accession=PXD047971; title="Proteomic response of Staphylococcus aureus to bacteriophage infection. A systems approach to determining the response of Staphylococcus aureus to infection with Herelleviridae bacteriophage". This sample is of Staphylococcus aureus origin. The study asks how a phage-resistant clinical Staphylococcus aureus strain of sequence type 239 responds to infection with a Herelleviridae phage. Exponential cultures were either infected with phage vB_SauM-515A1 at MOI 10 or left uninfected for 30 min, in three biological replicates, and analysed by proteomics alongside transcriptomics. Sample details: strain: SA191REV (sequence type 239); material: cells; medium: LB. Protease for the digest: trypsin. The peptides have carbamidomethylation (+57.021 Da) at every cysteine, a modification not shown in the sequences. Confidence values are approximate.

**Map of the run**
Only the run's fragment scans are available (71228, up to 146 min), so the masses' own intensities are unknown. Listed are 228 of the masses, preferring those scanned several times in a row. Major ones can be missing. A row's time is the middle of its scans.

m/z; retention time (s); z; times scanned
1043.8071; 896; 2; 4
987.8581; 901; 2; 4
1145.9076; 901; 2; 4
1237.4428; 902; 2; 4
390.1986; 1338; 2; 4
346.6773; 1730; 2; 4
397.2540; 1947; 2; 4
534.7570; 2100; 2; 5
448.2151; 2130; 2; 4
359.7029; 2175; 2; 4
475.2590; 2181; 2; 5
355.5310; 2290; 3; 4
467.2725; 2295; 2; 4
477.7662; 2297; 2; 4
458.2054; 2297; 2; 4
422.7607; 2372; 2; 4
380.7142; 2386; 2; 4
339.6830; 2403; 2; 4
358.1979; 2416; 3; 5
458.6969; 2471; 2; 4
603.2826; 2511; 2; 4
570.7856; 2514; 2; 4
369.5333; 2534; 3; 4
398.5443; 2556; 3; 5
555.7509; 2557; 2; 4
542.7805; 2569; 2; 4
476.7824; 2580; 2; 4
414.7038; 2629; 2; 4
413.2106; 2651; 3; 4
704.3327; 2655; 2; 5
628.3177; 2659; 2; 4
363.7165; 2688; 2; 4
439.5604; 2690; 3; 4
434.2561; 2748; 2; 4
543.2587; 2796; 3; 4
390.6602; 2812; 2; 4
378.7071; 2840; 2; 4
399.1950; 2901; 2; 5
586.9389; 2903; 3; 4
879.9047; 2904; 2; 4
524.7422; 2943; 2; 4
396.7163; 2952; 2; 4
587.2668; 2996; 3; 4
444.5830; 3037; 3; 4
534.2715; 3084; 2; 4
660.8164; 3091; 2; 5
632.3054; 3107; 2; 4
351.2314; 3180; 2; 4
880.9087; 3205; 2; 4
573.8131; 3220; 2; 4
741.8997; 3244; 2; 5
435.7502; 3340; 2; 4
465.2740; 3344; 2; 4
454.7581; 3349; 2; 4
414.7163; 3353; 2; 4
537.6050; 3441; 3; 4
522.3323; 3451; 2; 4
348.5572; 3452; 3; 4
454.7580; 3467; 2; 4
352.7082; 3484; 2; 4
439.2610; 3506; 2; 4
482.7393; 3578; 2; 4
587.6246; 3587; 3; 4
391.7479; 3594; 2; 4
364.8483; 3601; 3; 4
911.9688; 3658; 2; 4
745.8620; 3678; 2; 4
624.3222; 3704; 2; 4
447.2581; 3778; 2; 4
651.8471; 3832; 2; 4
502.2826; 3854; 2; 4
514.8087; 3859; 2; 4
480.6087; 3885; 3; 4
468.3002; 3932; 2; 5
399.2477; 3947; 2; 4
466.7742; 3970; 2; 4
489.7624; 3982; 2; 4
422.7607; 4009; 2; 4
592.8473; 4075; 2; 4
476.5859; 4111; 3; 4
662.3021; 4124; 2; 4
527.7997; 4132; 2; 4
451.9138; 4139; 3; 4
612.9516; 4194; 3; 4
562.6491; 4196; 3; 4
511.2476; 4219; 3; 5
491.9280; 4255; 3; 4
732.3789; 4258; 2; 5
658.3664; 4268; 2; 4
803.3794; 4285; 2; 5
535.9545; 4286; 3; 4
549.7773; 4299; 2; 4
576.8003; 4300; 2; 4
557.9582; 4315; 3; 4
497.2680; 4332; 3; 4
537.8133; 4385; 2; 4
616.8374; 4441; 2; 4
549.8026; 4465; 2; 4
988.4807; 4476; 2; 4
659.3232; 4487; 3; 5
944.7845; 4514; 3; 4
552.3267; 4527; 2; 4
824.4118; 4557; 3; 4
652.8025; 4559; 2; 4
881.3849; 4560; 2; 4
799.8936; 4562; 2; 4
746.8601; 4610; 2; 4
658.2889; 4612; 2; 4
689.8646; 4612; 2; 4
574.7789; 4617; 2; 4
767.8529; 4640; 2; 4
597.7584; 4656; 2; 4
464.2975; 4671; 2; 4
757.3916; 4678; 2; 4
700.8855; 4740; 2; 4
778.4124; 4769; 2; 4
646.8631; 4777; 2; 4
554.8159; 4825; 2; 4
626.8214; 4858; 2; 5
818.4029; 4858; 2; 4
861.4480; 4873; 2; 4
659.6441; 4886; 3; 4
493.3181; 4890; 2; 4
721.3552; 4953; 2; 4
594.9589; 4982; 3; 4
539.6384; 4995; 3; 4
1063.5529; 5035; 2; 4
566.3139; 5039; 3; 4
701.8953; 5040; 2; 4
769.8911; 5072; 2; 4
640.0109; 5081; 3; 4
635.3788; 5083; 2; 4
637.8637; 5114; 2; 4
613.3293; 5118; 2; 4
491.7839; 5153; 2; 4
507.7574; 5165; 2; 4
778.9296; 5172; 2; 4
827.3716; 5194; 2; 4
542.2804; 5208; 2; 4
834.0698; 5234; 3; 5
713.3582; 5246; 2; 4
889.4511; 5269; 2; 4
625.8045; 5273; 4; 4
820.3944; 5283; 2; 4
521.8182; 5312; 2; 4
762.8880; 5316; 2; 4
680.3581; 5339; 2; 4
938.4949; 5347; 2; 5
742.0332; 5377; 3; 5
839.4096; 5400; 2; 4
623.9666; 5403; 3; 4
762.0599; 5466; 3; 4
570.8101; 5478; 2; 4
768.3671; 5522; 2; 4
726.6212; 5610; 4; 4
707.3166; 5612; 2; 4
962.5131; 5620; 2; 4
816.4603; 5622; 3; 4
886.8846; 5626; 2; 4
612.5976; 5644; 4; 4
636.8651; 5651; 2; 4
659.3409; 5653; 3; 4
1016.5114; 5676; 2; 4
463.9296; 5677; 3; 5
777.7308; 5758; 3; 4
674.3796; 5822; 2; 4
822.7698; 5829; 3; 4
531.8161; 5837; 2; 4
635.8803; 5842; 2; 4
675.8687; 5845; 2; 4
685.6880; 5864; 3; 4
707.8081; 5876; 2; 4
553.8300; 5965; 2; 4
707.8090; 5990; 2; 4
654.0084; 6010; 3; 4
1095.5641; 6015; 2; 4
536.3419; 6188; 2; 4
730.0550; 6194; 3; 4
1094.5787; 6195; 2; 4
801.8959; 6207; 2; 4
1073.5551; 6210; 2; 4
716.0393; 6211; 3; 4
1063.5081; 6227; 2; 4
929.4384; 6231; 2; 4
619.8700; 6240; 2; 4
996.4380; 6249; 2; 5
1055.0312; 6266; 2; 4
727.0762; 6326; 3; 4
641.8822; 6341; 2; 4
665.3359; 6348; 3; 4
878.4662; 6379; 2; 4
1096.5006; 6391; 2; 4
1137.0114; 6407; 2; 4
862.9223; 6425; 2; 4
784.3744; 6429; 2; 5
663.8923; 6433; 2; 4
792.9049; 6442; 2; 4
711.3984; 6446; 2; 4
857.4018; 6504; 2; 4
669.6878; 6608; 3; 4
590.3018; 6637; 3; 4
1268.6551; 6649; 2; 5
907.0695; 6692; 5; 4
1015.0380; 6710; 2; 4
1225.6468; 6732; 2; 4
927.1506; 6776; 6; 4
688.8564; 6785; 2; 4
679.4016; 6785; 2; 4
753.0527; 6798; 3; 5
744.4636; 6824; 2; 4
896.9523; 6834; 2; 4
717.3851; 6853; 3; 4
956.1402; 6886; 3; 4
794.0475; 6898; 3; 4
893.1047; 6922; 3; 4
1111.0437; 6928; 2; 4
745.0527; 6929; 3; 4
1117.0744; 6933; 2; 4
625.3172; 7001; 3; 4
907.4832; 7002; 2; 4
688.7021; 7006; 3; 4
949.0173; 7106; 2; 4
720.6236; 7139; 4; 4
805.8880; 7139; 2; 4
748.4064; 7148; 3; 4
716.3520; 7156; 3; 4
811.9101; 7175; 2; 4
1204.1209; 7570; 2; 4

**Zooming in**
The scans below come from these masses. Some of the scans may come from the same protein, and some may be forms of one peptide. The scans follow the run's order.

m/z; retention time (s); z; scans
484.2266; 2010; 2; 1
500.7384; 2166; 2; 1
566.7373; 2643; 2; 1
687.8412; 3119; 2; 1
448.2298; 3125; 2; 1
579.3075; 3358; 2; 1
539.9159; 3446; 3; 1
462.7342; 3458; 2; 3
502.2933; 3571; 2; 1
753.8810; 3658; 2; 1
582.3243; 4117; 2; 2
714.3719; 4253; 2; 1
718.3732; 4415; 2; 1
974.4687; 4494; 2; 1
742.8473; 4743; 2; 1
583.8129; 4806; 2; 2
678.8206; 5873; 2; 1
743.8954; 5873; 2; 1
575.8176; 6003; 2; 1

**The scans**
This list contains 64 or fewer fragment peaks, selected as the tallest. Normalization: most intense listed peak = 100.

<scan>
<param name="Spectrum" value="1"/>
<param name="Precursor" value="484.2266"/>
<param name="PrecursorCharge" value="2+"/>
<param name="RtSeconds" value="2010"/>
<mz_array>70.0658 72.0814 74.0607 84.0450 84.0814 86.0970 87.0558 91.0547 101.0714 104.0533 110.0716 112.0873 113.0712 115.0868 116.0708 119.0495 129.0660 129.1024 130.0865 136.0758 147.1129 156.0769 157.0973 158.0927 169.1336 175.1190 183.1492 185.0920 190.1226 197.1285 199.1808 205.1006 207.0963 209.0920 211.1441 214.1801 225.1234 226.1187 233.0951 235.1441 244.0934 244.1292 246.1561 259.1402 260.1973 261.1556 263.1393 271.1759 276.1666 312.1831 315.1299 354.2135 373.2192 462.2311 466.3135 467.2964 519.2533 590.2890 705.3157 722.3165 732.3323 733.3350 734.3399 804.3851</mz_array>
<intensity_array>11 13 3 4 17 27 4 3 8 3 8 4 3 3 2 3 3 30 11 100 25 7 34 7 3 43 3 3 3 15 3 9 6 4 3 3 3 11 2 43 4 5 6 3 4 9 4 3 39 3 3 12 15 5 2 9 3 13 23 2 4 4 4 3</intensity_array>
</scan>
Annotation: 175.1190 is y1 +R, 276.1666 is y2 +T, 519.2533 is y4 +QD, 590.2890 is y5 +A, 705.3157 is y6 +D, 804.3851 is y7 +V, 263.1393 is b2 +YV, 158.0927 is y1-17, 259.1402 is y2-17, 235.1441 is a2, 244.0934 is internal QD, 315.1299 is internal DAQ, 72.0814 is V immonium, 74.0607 is T immonium, 84.0450 is Q-17 immonium, 101.0714 is Q immonium, 112.0873 is R-17 immonium, 136.0758 is Y immonium
Possible identities:
- YVDAQDTR | confident, 99%
From: MarR family regulatory protein (CV021_07025, A0A0D1HFQ5)

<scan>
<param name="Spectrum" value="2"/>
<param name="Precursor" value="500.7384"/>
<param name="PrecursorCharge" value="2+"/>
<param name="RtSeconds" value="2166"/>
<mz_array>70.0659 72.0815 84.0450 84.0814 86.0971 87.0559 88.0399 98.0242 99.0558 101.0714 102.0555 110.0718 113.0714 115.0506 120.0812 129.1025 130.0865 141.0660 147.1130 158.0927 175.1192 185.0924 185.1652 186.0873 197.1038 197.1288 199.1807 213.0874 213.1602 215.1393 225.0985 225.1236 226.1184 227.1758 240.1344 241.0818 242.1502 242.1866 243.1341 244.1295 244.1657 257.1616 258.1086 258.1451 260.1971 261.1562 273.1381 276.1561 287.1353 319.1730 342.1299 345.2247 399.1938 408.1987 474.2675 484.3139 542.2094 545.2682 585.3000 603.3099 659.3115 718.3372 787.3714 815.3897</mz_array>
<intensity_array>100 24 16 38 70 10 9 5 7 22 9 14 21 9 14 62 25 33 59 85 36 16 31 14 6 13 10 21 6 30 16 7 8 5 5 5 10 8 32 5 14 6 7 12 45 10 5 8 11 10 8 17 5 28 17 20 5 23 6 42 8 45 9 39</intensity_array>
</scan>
Annotation: 175.1192 is y1 +R, 345.2247 is y3 +AV, 474.2675 is y4 +E, 603.3099 is y5 +E, 718.3372 is y6 +D, 815.3897 is y7 +P, 408.1987 is y7(2+), 186.0873 is b2 +NA, 257.1616 is y2-17, 585.3000 is y5-18, 399.1938 is y7-18(2+), 87.0559 is a1, 158.0927 is a2, 342.1299 is internal PDE, 542.2094 is internal PDEEA, 70.0659 is P immonium, 72.0815 is V immonium, 84.0450 is E-18 immonium, 88.0399 is D immonium, 102.0555 is E immonium
Possible identities:
- NAPDEEAVR | confident, 99%
From: Alpha-helical coiled-coil protein (srpF, A0AAN1ZQ61)

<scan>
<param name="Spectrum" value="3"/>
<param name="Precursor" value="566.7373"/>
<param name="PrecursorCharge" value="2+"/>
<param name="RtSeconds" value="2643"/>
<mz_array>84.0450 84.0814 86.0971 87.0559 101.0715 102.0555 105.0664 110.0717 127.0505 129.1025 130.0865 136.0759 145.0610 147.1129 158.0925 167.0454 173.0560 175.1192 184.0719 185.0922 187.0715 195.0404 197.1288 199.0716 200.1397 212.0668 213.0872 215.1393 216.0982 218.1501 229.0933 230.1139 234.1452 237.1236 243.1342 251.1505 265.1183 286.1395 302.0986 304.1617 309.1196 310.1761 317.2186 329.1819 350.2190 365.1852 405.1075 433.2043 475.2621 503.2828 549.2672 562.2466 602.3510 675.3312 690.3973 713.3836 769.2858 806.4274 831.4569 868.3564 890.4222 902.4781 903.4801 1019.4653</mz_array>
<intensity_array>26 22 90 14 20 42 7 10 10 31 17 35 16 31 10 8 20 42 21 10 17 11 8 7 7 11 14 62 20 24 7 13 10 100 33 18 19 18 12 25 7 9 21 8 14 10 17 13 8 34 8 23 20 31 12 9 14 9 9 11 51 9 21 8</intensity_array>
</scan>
Annotation: 147.1129 is y1 +K, 234.1452 is y2 +S, 365.1852 is y3 +M, 769.2858 is y6 +CED, 868.3564 is y7 +V, 265.1183 is b2 +TY, 129.1025 is y1-18, 130.0865 is y1-17, 237.1236 is a2, 84.0450 is E-18 immonium, 84.0814 is K-17 immonium, 102.0555 is E immonium, 136.0759 is Y immonium
Possible identities:
- TYVCEDMSK | confident, 99%
From: Alpha-helical coiled-coil protein (srpF, A0AAN1ZQ61)
Apparently also in the isolation window: LESQLEEER/2 at m/z 566.78, with 175.1192 is y1, 243.1342 is b2, 304.1617 is y2, 433.2043 is y3, 562.2466 is y4, 675.3312 is y5, 890.4222 is y7, 1019.4653 is y8

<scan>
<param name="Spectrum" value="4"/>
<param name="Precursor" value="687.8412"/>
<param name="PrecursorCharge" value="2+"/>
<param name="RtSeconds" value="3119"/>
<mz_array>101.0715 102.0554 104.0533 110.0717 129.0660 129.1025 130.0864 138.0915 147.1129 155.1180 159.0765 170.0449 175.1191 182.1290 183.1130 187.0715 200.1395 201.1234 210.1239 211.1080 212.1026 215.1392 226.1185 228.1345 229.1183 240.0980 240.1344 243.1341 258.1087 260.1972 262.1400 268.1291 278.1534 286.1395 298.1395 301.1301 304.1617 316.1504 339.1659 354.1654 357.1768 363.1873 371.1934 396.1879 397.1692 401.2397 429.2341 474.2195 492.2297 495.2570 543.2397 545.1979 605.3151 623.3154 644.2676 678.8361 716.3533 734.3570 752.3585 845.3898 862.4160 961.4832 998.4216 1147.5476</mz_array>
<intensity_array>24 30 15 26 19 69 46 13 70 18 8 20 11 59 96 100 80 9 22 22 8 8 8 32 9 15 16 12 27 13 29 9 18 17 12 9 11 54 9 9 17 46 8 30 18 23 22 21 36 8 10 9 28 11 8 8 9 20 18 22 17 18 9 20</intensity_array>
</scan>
Annotation: 147.1129 is y1 +K, 262.1400 is y2 +D, 363.1873 is y3 +T, 492.2297 is y4 +E, 605.3151 is y5 +I, 734.3570 is y6 +E, 862.4160 is y7 +Q, 961.4832 is y8 +V, 1147.5476 is y10 +GE, 228.1345 is b2 +QV, 129.1025 is y1-18, 130.0864 is y1-17, 474.2195 is y4-18, 716.3533 is y6-18, 845.3898 is y7-17, 210.1239 is b2-18, 211.1080 is b2-17, 268.1291 is b3-17, 396.1879 is b4-18, 397.1692 is b4-17, 495.2570 is b5-18, 623.3154 is b6-18, 752.3585 is b7-18, 101.0715 is a1, 200.1395 is a2, 678.8361 is precursor-18(2+), 159.0765 is internal GE-28, 187.0715 is internal GE, 201.1234 is internal EV-28, 215.1392 is internal EI-28, 229.1183 is internal EV, 240.0980 is internal QE-18, 243.1341 is internal EI, 258.1087 is internal QE, 286.1395 is internal VGE, 339.1659 is internal EVQ-18, 357.1768 is internal EVQ, 371.1934 is internal QEI, 102.0554 is E immonium
Possible identities:
- QVGEVQEIETDK | confident, 99%
From: Transcription termination/antitermination protein NusG (nusG, P0A095)

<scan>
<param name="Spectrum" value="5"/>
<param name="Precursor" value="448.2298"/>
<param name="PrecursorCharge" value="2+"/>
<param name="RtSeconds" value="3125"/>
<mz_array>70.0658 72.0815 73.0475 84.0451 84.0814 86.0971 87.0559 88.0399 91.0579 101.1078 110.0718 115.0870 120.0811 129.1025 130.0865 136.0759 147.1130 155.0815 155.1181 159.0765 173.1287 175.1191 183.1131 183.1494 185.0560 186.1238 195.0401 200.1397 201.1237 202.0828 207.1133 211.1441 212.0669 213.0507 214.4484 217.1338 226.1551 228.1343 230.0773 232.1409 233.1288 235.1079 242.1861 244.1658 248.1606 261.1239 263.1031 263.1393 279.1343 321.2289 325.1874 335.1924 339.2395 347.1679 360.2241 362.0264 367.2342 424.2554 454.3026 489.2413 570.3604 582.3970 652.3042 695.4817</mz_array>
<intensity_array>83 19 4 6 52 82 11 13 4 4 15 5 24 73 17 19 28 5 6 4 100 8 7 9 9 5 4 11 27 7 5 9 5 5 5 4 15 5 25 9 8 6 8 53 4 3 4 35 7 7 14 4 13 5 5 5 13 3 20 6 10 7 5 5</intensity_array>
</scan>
Annotation: none made
Possible identities: no reliable match

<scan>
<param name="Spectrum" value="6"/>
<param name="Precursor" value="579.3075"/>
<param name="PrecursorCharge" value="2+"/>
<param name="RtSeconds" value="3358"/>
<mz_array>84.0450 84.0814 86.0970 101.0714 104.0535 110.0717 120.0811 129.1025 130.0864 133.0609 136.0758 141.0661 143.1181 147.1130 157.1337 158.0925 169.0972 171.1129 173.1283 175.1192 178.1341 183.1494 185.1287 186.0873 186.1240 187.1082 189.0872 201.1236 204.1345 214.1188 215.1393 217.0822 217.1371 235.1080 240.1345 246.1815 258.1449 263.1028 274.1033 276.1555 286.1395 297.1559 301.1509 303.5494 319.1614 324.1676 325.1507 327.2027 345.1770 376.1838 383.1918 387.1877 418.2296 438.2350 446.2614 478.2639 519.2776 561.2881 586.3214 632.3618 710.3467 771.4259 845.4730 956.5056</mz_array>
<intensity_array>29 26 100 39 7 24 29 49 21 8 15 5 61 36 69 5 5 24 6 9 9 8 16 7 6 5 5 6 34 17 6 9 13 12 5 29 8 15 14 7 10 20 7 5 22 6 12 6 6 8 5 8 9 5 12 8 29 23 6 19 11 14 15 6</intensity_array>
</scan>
Annotation: 147.1130 is y1 +K, 276.1555 is y2 +E, 446.2614 is y4 +GI, 561.2881 is y5 +D, 771.4259 is y7 +PI, 171.1129 is b2 +AV, 286.1395 is b3 +D, 387.1877 is b4 +T, 129.1025 is y1-18, 130.0864 is y1-17, 143.1181 is a2, 258.1449 is a3, 383.1918 is internal PIDG, 84.0450 is E-18 immonium, 84.0814 is K-17 immonium, 86.0970 is L/I immonium
Possible identities:
- AVDTPIDGIEK | confident, 99%
From: Alpha-helical coiled-coil protein (srpF, A0AAN1ZQ61)

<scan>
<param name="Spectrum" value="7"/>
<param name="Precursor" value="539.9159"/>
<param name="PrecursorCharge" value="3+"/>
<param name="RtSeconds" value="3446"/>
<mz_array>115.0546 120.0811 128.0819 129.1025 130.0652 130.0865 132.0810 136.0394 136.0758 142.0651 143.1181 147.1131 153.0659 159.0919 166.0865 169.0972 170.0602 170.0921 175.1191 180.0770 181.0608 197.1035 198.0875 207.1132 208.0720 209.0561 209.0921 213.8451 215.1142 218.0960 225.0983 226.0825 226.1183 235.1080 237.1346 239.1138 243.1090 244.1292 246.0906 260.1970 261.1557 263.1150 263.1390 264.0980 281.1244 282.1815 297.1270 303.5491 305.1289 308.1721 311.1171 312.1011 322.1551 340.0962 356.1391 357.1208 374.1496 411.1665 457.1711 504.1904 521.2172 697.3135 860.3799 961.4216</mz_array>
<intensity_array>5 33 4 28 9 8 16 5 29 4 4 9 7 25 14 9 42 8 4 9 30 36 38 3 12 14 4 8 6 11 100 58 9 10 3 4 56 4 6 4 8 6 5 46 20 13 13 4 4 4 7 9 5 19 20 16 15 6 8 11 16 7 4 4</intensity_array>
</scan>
Annotation: 147.1131 is y1 +K, 261.1557 is y2 +N, 697.3135 is y6, 860.3799 is y7 +Y, 961.4216 is y8 +T, 129.1025 is y1-18, 130.0865 is y1-17, 244.1292 is y2-17, 297.1270 is y5-17(2+), 322.1551 is a2, 136.0758 is Y immonium, 159.0919 is W immonium
Possible identities:
- WYAVHTYSGYENK | probable, 90%
From: Transcription termination/antitermination protein NusG (nusG, P0A095)

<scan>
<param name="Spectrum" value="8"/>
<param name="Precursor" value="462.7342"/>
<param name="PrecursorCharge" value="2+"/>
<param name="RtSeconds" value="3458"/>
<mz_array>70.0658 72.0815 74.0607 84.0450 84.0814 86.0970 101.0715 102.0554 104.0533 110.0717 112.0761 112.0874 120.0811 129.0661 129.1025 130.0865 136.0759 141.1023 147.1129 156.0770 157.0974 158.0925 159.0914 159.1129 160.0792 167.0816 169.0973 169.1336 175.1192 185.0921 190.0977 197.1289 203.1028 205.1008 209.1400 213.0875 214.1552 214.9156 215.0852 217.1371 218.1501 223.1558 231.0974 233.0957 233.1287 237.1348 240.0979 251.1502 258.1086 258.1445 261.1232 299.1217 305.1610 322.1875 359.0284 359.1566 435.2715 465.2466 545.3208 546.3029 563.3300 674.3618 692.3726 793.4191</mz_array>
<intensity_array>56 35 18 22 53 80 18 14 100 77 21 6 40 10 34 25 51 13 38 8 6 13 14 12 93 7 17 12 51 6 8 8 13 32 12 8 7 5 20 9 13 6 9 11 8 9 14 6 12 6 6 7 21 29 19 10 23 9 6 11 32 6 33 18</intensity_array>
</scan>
Annotation: 175.1192 is y1 +R, 322.1875 is y2 +F, 435.2715 is y3 +I, 563.3300 is y4 +Q, 692.3726 is y5 +E, 793.4191 is y6 +T, 233.0957 is b2 +MT, 158.0925 is y1-17, 305.1610 is y2-17, 545.3208 is y4-18, 546.3029 is y4-17, 674.3618 is y5-18, 215.0852 is b2-18, 205.1008 is a2, 359.1566 is internal TEQ, 74.0607 is T immonium, 84.0450 is E-18 immonium, 86.0970 is L/I immonium, 101.0715 is Q immonium, 102.0554 is E immonium, 104.0533 is M immonium, 112.0874 is R-17 immonium, 120.0811 is F immonium
Possible identities:
- MTEQIFR | confident, 99%
From: Transcription termination/antitermination protein NusG (nusG, P0A095)

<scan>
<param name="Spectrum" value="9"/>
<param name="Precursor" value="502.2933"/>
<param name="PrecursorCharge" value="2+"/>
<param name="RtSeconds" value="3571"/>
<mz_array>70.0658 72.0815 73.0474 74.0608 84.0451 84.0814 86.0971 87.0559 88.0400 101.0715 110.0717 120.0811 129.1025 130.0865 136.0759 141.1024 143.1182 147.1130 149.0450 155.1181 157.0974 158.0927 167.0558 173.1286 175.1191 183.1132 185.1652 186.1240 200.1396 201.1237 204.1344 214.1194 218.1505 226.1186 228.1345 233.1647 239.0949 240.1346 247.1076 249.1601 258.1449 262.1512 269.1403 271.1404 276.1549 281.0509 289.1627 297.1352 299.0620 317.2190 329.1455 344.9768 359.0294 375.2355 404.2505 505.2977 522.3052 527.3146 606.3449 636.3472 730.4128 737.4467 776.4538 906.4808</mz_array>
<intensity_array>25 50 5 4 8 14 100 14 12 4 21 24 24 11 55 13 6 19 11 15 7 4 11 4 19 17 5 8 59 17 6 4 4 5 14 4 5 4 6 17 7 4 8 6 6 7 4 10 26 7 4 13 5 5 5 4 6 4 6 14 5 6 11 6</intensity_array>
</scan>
Annotation: 147.1130 is y1 +K, 317.2190 is y3 +GI, 404.2505 is y4 +S, 505.2977 is y5 +T, 606.3449 is y6 +T, 776.4538 is y8 +GL, 228.1345 is b2 +NI, 129.1025 is y1-18, 130.0865 is y1-17, 87.0559 is a1, 200.1396 is a2, 240.1346 is internal SGI-18, 258.1449 is internal SGI, 74.0608 is T immonium, 84.0814 is K-17 immonium, 86.0971 is L/I immonium
Possible identities:
- NIGLTTSGIK | confident, 98%
From: MarR family regulatory protein (CV021_07025, A0A0D1HFQ5)
Apparently also in the isolation window: VGNVNFISR/2 at m/z 503.28, with 157.0974 is b2, 175.1191 is y1, 262.1512 is y2, 271.1404 is b3, 375.2355 is y3, 522.3052 is y4, 636.3472 is y5, 906.4808 is y8

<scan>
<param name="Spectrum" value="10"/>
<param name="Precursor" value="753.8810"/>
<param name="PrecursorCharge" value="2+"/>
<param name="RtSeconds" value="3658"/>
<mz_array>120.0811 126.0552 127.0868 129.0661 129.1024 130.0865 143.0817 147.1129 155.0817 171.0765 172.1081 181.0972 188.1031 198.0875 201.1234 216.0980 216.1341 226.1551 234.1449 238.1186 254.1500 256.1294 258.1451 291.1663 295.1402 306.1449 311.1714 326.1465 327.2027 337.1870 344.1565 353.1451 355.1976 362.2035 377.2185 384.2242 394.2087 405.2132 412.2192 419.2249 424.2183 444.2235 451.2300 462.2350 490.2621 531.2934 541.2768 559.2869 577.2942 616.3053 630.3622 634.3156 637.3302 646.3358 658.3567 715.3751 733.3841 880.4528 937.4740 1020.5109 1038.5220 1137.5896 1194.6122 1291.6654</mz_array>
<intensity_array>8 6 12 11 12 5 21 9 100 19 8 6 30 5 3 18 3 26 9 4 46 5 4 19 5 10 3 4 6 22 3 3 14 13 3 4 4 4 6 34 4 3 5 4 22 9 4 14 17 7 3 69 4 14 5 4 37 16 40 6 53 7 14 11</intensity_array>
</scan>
Annotation: 147.1129 is y1 +K, 234.1449 is y2 +S, 291.1663 is y3 +G, 362.2035 is y4 +A, 419.2249 is y5 +G, 490.2621 is y6 +A, 577.2942 is y7 +S, 634.3156 is y8 +G, 733.3841 is y9 +V, 880.4528 is y10 +F, 937.4740 is y11 +G, 1038.5220 is y12 +T, 1137.5896 is y13 +V, 1194.6122 is y14 +G, 1291.6654 is y15 +P, 646.3358 is y15(2+), 216.0980 is b2 +NT, 129.1024 is y1-18, 130.0865 is y1-17, 216.1341 is y2-18, 559.2869 is y7-18, 616.3053 is y8-18, 715.3751 is y9-18, 1020.5109 is y12-18, 637.3302 is y15-18(2+), 198.0875 is b2-18, 295.1402 is b3-18, 353.1451 is b4-17, 451.2300 is b5-18, 188.1031 is a2, 127.0868 is internal PG-28, 129.0661 is internal AG, 155.0817 is internal PG, 201.1234 is internal VT, 238.1186 is internal TPG-18, 254.1500 is internal PGV, 256.1294 is internal TPG, 258.1451 is internal GVT, 306.1449 is internal TGF, 355.1976 is internal TPGV, 405.2132 is internal VTGF, 412.2192 is internal PGVTG, 120.0811 is F immonium
Possible identities:
- NTPGVTGFVGSAGAGSK | confident, 99%
From: Transcription termination/antitermination protein NusG (nusG, P0A095)

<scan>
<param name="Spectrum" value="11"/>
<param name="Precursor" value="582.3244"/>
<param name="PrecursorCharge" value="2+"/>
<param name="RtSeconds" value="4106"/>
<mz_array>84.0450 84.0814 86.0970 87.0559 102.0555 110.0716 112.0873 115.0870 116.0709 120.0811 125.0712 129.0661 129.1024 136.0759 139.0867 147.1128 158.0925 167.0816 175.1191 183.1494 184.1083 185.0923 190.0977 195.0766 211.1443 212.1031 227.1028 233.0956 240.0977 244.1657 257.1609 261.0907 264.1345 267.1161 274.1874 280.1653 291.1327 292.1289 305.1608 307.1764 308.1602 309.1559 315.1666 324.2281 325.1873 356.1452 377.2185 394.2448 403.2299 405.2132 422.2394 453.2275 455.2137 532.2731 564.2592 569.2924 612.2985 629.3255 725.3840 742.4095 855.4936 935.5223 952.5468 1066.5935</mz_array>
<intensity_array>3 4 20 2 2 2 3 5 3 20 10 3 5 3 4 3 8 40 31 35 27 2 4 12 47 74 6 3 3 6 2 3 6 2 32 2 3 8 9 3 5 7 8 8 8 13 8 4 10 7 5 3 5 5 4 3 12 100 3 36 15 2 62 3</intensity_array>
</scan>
Annotation: 175.1191 is y1 +R, 274.1874 is y2 +V, 403.2299 is y3 +E, 532.2731 is y4 +E, 629.3255 is y5 +P, 315.1666 is y5(2+), 742.4095 is y6 +L, 855.4936 is y7 +L, 952.5468 is y8 +P, 1066.5935 is y9 +N, 212.1031 is b2 +PN, 309.1559 is b3 +P, 422.2394 is b4 +L, 158.0925 is y1-17, 257.1609 is y2-17, 612.2985 is y5-17, 725.3840 is y6-17, 935.5223 is y8-17, 195.0766 is b2-17, 292.1289 is b3-17, 405.2132 is b4-17, 184.1083 is a2, 394.2448 is a4, 183.1494 is internal PL-28, 211.1443 is internal PL, 227.1028 is internal PE, 324.2281 is internal PLL, 325.1873 is internal NPL, 356.1452 is internal PEE, 455.2137 is internal PEEV, 84.0450 is E-18 immonium, 86.0970 is L/I immonium, 87.0559 is N immonium, 102.0555 is E immonium, 112.0873 is R-17 immonium
Possible identities:
- PNPLLPEEVR | confident, 99%
From: Transcription termination/antitermination protein NusG (nusG, P0A095)

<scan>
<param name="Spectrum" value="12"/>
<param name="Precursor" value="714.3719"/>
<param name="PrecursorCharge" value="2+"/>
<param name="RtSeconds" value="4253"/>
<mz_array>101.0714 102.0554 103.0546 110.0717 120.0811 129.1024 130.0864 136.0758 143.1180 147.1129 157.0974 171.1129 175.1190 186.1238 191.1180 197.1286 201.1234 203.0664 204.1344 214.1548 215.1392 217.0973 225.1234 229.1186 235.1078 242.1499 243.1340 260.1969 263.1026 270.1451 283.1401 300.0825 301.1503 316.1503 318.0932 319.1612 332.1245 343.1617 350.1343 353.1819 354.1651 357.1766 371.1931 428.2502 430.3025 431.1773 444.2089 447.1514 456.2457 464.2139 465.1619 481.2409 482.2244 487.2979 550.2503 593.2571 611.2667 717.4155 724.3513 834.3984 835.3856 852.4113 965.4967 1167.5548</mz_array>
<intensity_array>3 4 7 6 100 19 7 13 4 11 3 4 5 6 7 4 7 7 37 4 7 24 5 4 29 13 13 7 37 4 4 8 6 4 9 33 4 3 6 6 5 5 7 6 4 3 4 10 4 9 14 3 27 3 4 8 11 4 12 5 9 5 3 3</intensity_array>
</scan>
Annotation: none made
Possible identities: unknown

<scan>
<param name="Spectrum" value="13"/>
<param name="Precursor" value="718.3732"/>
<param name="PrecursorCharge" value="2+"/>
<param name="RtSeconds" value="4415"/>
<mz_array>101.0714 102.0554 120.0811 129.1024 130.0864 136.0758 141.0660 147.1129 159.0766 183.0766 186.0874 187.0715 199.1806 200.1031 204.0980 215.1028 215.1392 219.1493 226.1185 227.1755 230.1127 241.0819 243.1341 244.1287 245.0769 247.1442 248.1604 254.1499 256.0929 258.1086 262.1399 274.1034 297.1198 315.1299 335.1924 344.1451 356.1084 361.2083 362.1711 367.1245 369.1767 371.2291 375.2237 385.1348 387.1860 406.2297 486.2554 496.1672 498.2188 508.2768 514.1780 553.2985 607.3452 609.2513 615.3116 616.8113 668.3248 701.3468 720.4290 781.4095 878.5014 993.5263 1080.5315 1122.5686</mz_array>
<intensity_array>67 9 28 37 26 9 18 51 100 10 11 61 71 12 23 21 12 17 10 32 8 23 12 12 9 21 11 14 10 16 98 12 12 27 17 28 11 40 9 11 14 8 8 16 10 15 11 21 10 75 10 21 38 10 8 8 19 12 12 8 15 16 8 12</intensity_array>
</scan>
Annotation: 147.1129 is y1 +K, 248.1604 is y2 +T, 335.1924 is y3 +S, 406.2297 is y4 +A, 553.2985 is y5 +F, 668.3248 is y6 +D, 781.4095 is y7 +L, 1080.5315 is y10 +ANN, 227.1755 is b2 +LL, 129.1024 is y1-18, 130.0864 is y1-17, 199.1806 is a2, 297.1198 is internal EAN-18, 315.1299 is internal EAN, 102.0554 is E immonium, 120.0811 is F immonium
Possible identities:
- LLEANNLDFASTK | confident, 99%
From: Alpha-helical coiled-coil protein (srpF, A0AAN1ZQ61)

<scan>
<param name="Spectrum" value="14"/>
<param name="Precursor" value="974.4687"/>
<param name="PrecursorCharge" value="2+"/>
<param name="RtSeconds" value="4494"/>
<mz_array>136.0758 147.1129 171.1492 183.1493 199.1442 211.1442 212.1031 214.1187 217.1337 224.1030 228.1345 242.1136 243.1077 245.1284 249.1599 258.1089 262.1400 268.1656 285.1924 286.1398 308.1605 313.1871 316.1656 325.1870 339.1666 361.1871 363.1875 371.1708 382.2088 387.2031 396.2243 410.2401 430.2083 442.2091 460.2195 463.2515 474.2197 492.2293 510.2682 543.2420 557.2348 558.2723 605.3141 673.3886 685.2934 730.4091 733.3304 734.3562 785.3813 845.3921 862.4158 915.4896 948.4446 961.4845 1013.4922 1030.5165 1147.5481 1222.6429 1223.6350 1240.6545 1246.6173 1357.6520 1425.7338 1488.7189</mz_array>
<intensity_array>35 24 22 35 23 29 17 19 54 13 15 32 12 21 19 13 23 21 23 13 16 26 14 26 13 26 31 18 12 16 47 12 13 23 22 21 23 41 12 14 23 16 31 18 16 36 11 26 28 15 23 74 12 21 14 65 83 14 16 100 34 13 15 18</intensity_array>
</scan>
Against scan 4, this peptide measures about 573.26 Da heavier. Recurring here: scan 4's y2, y3, y4, y5, y6, y7, y8 and y10.
Annotation: 147.1129 is y1 +K, 262.1400 is y2 +D, 363.1875 is y3 +T, 492.2293 is y4 +E, 605.3141 is y5 +I, 734.3562 is y6 +E, 862.4158 is y7 +Q, 961.4845 is y8 +V, 1147.5481 is y10 +GE, 1246.6173 is y11 +V, 1488.7189 is y13 +NQ, 242.1136 is b3 +SGP, 460.2195 is b5 +FA, 474.2197 is y4-18, 845.3921 is y7-17, 1357.6520 is y12-17, 224.1030 is b3-18, 371.1708 is b4-18, 442.2091 is b5-18, 557.2348 is b6-17, 685.2934 is b7-17, 214.1187 is a3, 286.1398 is internal VGE, 316.1656 is internal PFA, 430.2083 is internal PFAN
Possible identities:
- SGPFANQVGEVQEIETDK | confident, 99%
From: Transcription termination/antitermination protein NusG (nusG, P0A095)
Apparently also in the isolation window: VVNPLGQPIDGQGPINTTK/2 at m/z 974.53, with 199.1442 is b2, 313.1871 is b3, 410.2401 is b4, 463.2515 is y4, 673.3886 is y6, 730.4091 is y7, 915.4896 is y9, 1030.5165 is y10, 1240.6545 is y12, 1425.7338 is y14

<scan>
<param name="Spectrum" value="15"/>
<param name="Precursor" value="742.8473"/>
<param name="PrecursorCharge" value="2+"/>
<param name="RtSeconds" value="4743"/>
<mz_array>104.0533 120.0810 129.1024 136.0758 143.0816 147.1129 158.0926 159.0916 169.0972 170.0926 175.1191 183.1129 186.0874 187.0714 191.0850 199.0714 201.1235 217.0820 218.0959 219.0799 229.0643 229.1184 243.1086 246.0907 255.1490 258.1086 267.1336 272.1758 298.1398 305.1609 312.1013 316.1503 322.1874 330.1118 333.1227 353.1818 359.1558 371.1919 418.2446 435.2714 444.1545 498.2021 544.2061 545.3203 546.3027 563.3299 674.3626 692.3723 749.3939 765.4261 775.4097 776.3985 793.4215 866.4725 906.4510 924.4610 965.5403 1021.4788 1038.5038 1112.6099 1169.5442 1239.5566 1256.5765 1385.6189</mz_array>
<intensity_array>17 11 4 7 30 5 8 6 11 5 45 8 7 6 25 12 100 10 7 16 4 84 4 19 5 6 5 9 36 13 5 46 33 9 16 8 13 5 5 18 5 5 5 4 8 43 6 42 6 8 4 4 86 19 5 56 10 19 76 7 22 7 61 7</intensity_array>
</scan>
Against scan 8, the neutral mass is about 560.23 Da heavier. The peaks in common include that scan's y1, y2, y3, y4, y5 and y6.
Annotation: 175.1191 is y1 +R, 322.1874 is y2 +F, 435.2714 is y3 +I, 563.3299 is y4 +Q, 692.3723 is y5 +E, 793.4215 is y6 +T, 924.4610 is y7 +M, 1038.5038 is y8 +N, 1169.5442 is y9 +M, 1256.5765 is y10 +S, 1385.6189 is y11 +E, 229.1184 is b2 +VE, 316.1503 is b3 +S, 158.0926 is y1-17, 305.1609 is y2-17, 418.2446 is y3-17, 545.3203 is y4-18, 546.3027 is y4-17, 674.3626 is y5-18, 775.4097 is y6-18, 776.3985 is y6-17, 906.4510 is y7-18, 1021.4788 is y8-17, 1239.5566 is y10-17, 298.1398 is b3-18, 544.2061 is b5-17, 201.1235 is a2, 191.0850 is internal SM-28, 199.0714 is internal ES-18, 217.0820 is internal ES, 218.0959 is internal MN-28, 219.0799 is internal SM, 246.0907 is internal MN, 258.1086 is internal EQ, 333.1227 is internal SMN, 353.1818 is internal EQI-18, 359.1558 is internal TEQ, 371.1919 is internal EQI, 104.0533 is M immonium, 120.0810 is F immonium
Possible identities:
- VESMNMTEQIFR | confident, 99%
From: Transcription termination/antitermination protein NusG (nusG, P0A095)

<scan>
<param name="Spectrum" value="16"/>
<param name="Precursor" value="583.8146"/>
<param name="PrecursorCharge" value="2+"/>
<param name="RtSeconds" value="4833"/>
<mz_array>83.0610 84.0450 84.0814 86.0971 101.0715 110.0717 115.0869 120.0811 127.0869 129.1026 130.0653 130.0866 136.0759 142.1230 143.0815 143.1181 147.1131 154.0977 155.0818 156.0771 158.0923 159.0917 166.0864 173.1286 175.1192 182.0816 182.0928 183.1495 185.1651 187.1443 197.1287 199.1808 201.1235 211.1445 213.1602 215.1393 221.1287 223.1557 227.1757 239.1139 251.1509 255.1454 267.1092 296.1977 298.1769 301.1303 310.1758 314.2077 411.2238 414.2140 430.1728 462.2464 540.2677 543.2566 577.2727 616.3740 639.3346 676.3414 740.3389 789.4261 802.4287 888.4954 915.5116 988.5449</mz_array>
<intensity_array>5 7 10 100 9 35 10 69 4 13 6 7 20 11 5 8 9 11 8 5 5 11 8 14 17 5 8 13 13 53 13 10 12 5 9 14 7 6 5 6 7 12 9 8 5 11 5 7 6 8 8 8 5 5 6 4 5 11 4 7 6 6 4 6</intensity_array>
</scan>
Annotation: 175.1192 is y1 +R, 740.3389 is y6, 215.1393 is b2 +LT, 314.2077 is b3 +V, 158.0923 is y1-17, 462.2464 is y4-64, 577.2727 is y5-64, 676.3414 is y6-64, 789.4261 is y7-64, 888.4954 is y8-64, 197.1287 is b2-18, 296.1977 is b3-18, 187.1443 is a2, 86.0971 is L/I immonium, 120.0811 is F immonium
Possible identities:
- LTVLVDM[Oxidation]FGR | probable, 90%
From: Transcription termination/antitermination protein NusG (nusG, P0A095)

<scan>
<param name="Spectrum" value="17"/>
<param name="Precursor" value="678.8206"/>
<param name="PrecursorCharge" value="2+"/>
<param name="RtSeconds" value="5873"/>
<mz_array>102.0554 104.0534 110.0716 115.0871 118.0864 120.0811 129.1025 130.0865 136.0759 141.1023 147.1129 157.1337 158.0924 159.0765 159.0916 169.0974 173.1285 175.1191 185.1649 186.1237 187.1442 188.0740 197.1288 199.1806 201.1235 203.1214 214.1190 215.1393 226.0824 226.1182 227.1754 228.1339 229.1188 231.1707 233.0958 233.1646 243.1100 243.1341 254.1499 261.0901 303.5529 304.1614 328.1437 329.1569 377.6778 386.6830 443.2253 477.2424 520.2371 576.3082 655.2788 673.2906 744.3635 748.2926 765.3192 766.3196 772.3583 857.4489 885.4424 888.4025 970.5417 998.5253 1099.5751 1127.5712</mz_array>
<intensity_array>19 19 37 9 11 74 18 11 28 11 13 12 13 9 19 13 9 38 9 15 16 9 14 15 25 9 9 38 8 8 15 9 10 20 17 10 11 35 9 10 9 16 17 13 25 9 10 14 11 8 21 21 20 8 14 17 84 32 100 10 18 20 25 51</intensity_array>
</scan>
Annotation: none made
Possible identities: unassigned
Seems to contain ions of: RGDGAESVIIELV/2 at m/z 679.37, with 118.0864 is y1, 231.1707 is y2, 329.1569 is b3, 673.2906 is b7, 772.3583 is b8, 885.4424 is b9, 998.5253 is b10, 1127.5712 is b11

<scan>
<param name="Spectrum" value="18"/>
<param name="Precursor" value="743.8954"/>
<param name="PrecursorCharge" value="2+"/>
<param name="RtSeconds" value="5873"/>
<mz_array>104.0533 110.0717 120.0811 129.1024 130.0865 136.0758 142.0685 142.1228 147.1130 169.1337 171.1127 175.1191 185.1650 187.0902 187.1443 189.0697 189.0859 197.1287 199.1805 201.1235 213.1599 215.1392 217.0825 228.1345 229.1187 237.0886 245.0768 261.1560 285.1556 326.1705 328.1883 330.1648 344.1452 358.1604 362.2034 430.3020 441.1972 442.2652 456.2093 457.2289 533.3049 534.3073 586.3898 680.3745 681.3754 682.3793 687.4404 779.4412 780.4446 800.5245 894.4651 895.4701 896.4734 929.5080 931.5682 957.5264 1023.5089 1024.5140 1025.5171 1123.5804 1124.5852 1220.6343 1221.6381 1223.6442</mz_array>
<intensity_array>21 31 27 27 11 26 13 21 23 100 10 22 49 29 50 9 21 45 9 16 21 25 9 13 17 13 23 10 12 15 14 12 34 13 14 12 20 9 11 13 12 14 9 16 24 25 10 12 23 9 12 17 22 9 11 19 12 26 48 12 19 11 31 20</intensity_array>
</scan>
Annotation: 175.1191 is y1 +R, 929.5080 is y8, 215.1392 is b2 +TI, 330.1648 is b3 +D, 197.1287 is b2-18, 187.1443 is a2
Possible identities:
- TIDVELEVGEQVR | probable, 90%
From: Transcription termination/antitermination protein NusG (nusG, P0A095)

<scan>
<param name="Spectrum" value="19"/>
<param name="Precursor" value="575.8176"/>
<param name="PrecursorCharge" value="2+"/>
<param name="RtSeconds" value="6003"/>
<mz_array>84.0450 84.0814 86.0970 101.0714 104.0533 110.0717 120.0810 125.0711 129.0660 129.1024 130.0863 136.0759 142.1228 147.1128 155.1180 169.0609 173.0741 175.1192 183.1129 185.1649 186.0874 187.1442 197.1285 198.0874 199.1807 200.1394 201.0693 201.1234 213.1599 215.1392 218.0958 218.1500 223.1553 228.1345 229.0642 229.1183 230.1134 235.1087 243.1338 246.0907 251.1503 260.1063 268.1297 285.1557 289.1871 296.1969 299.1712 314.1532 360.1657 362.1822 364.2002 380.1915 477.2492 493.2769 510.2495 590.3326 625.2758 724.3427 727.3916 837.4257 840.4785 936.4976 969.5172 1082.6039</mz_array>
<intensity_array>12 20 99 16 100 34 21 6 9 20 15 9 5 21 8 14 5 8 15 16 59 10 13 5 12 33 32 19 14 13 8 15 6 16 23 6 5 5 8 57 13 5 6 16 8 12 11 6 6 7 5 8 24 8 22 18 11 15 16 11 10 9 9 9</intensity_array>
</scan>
Against scan 16, the neutral mass is about 15.99 Da lighter. The peaks in common include scan 16's b2 and y1. Moved by the same mass: that scan's y6 to 724.3427.
Annotation: 175.1192 is y1 +R, 510.2495 is y4 +MFG, 625.2758 is y5 +D, 724.3427 is y6 +V, 837.4257 is y7 +L, 936.4976 is y8 +V, 215.1392 is b2 +LT, 362.1822 is y3-17, 197.1285 is b2-18, 296.1969 is b3-18, 187.1442 is a2, 86.0970 is L/I immonium, 104.0533 is M immonium, 120.0810 is F immonium
Possible identities:
- LTVLVDMFGR | confident, 99%
From: Transcription termination/antitermination protein NusG (nusG, P0A095)
Apparently also in the isolation window: MNIGQVLELHLGMAAK/3 at m/z 575.65, with 147.1128 is y1, 218.1500 is y2, 246.0907 is b2, 289.1871 is y3, 477.2492 is y5, 590.3326 is y6, 727.3916 is y7, 840.4785 is y8, 969.5172 is y9, 1082.6039 is y10

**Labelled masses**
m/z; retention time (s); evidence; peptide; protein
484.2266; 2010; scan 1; YVDAQDTR; MarR family regulatory protein (A0A0D1HFQ5)
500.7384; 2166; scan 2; NAPDEEAVR; srpF
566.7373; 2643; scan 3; TYVCEDMSK; srpF
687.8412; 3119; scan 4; QVGEVQEIETDK; nusG
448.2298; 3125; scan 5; unassigned; -
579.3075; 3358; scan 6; AVDTPIDGIEK; srpF
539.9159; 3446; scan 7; WYAVHTYSGYENK; nusG
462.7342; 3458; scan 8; MTEQIFR; nusG
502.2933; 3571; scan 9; NIGLTTSGIK; MarR family regulatory protein (A0A0D1HFQ5)
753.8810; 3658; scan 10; NTPGVTGFVGSAGAGSK; nusG
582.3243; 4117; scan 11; PNPLLPEEVR; nusG
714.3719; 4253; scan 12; unassigned; -
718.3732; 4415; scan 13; LLEANNLDFASTK; srpF
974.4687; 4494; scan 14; SGPFANQVGEVQEIETDK; nusG
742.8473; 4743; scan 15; VESMNMTEQIFR; nusG
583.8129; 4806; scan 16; LTVLVDM[Oxidation]FGR; nusG
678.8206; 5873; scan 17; unassigned; -
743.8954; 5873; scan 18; TIDVELEVGEQVR; nusG
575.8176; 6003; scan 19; LTVLVDMFGR; nusG

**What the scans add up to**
- Scans 1 and 9: 2 peptides of MarR family regulatory protein (CV021_07025, A0A0D1HFQ5). These scans cover residues 80-87 and 90-99 of its 139 residues.
- Scans 2, 3, 6 and 13: 4 peptides of Alpha-helical coiled-coil protein (srpF, A0AAN1ZQ61). These scans cover residues 5-17, 132-140, 146-154 and 159-169 of its 170 residues.
- Scans 4, 7, 8, 10, 11, 14, 15, 16, 18 and 19: 9 peptides of Transcription termination/antitermination protein NusG (nusG, P0A095). These scans cover residues 10-22, 31-42, 86-112, 124-136, 139-156 and 159-168 of its 182 residues.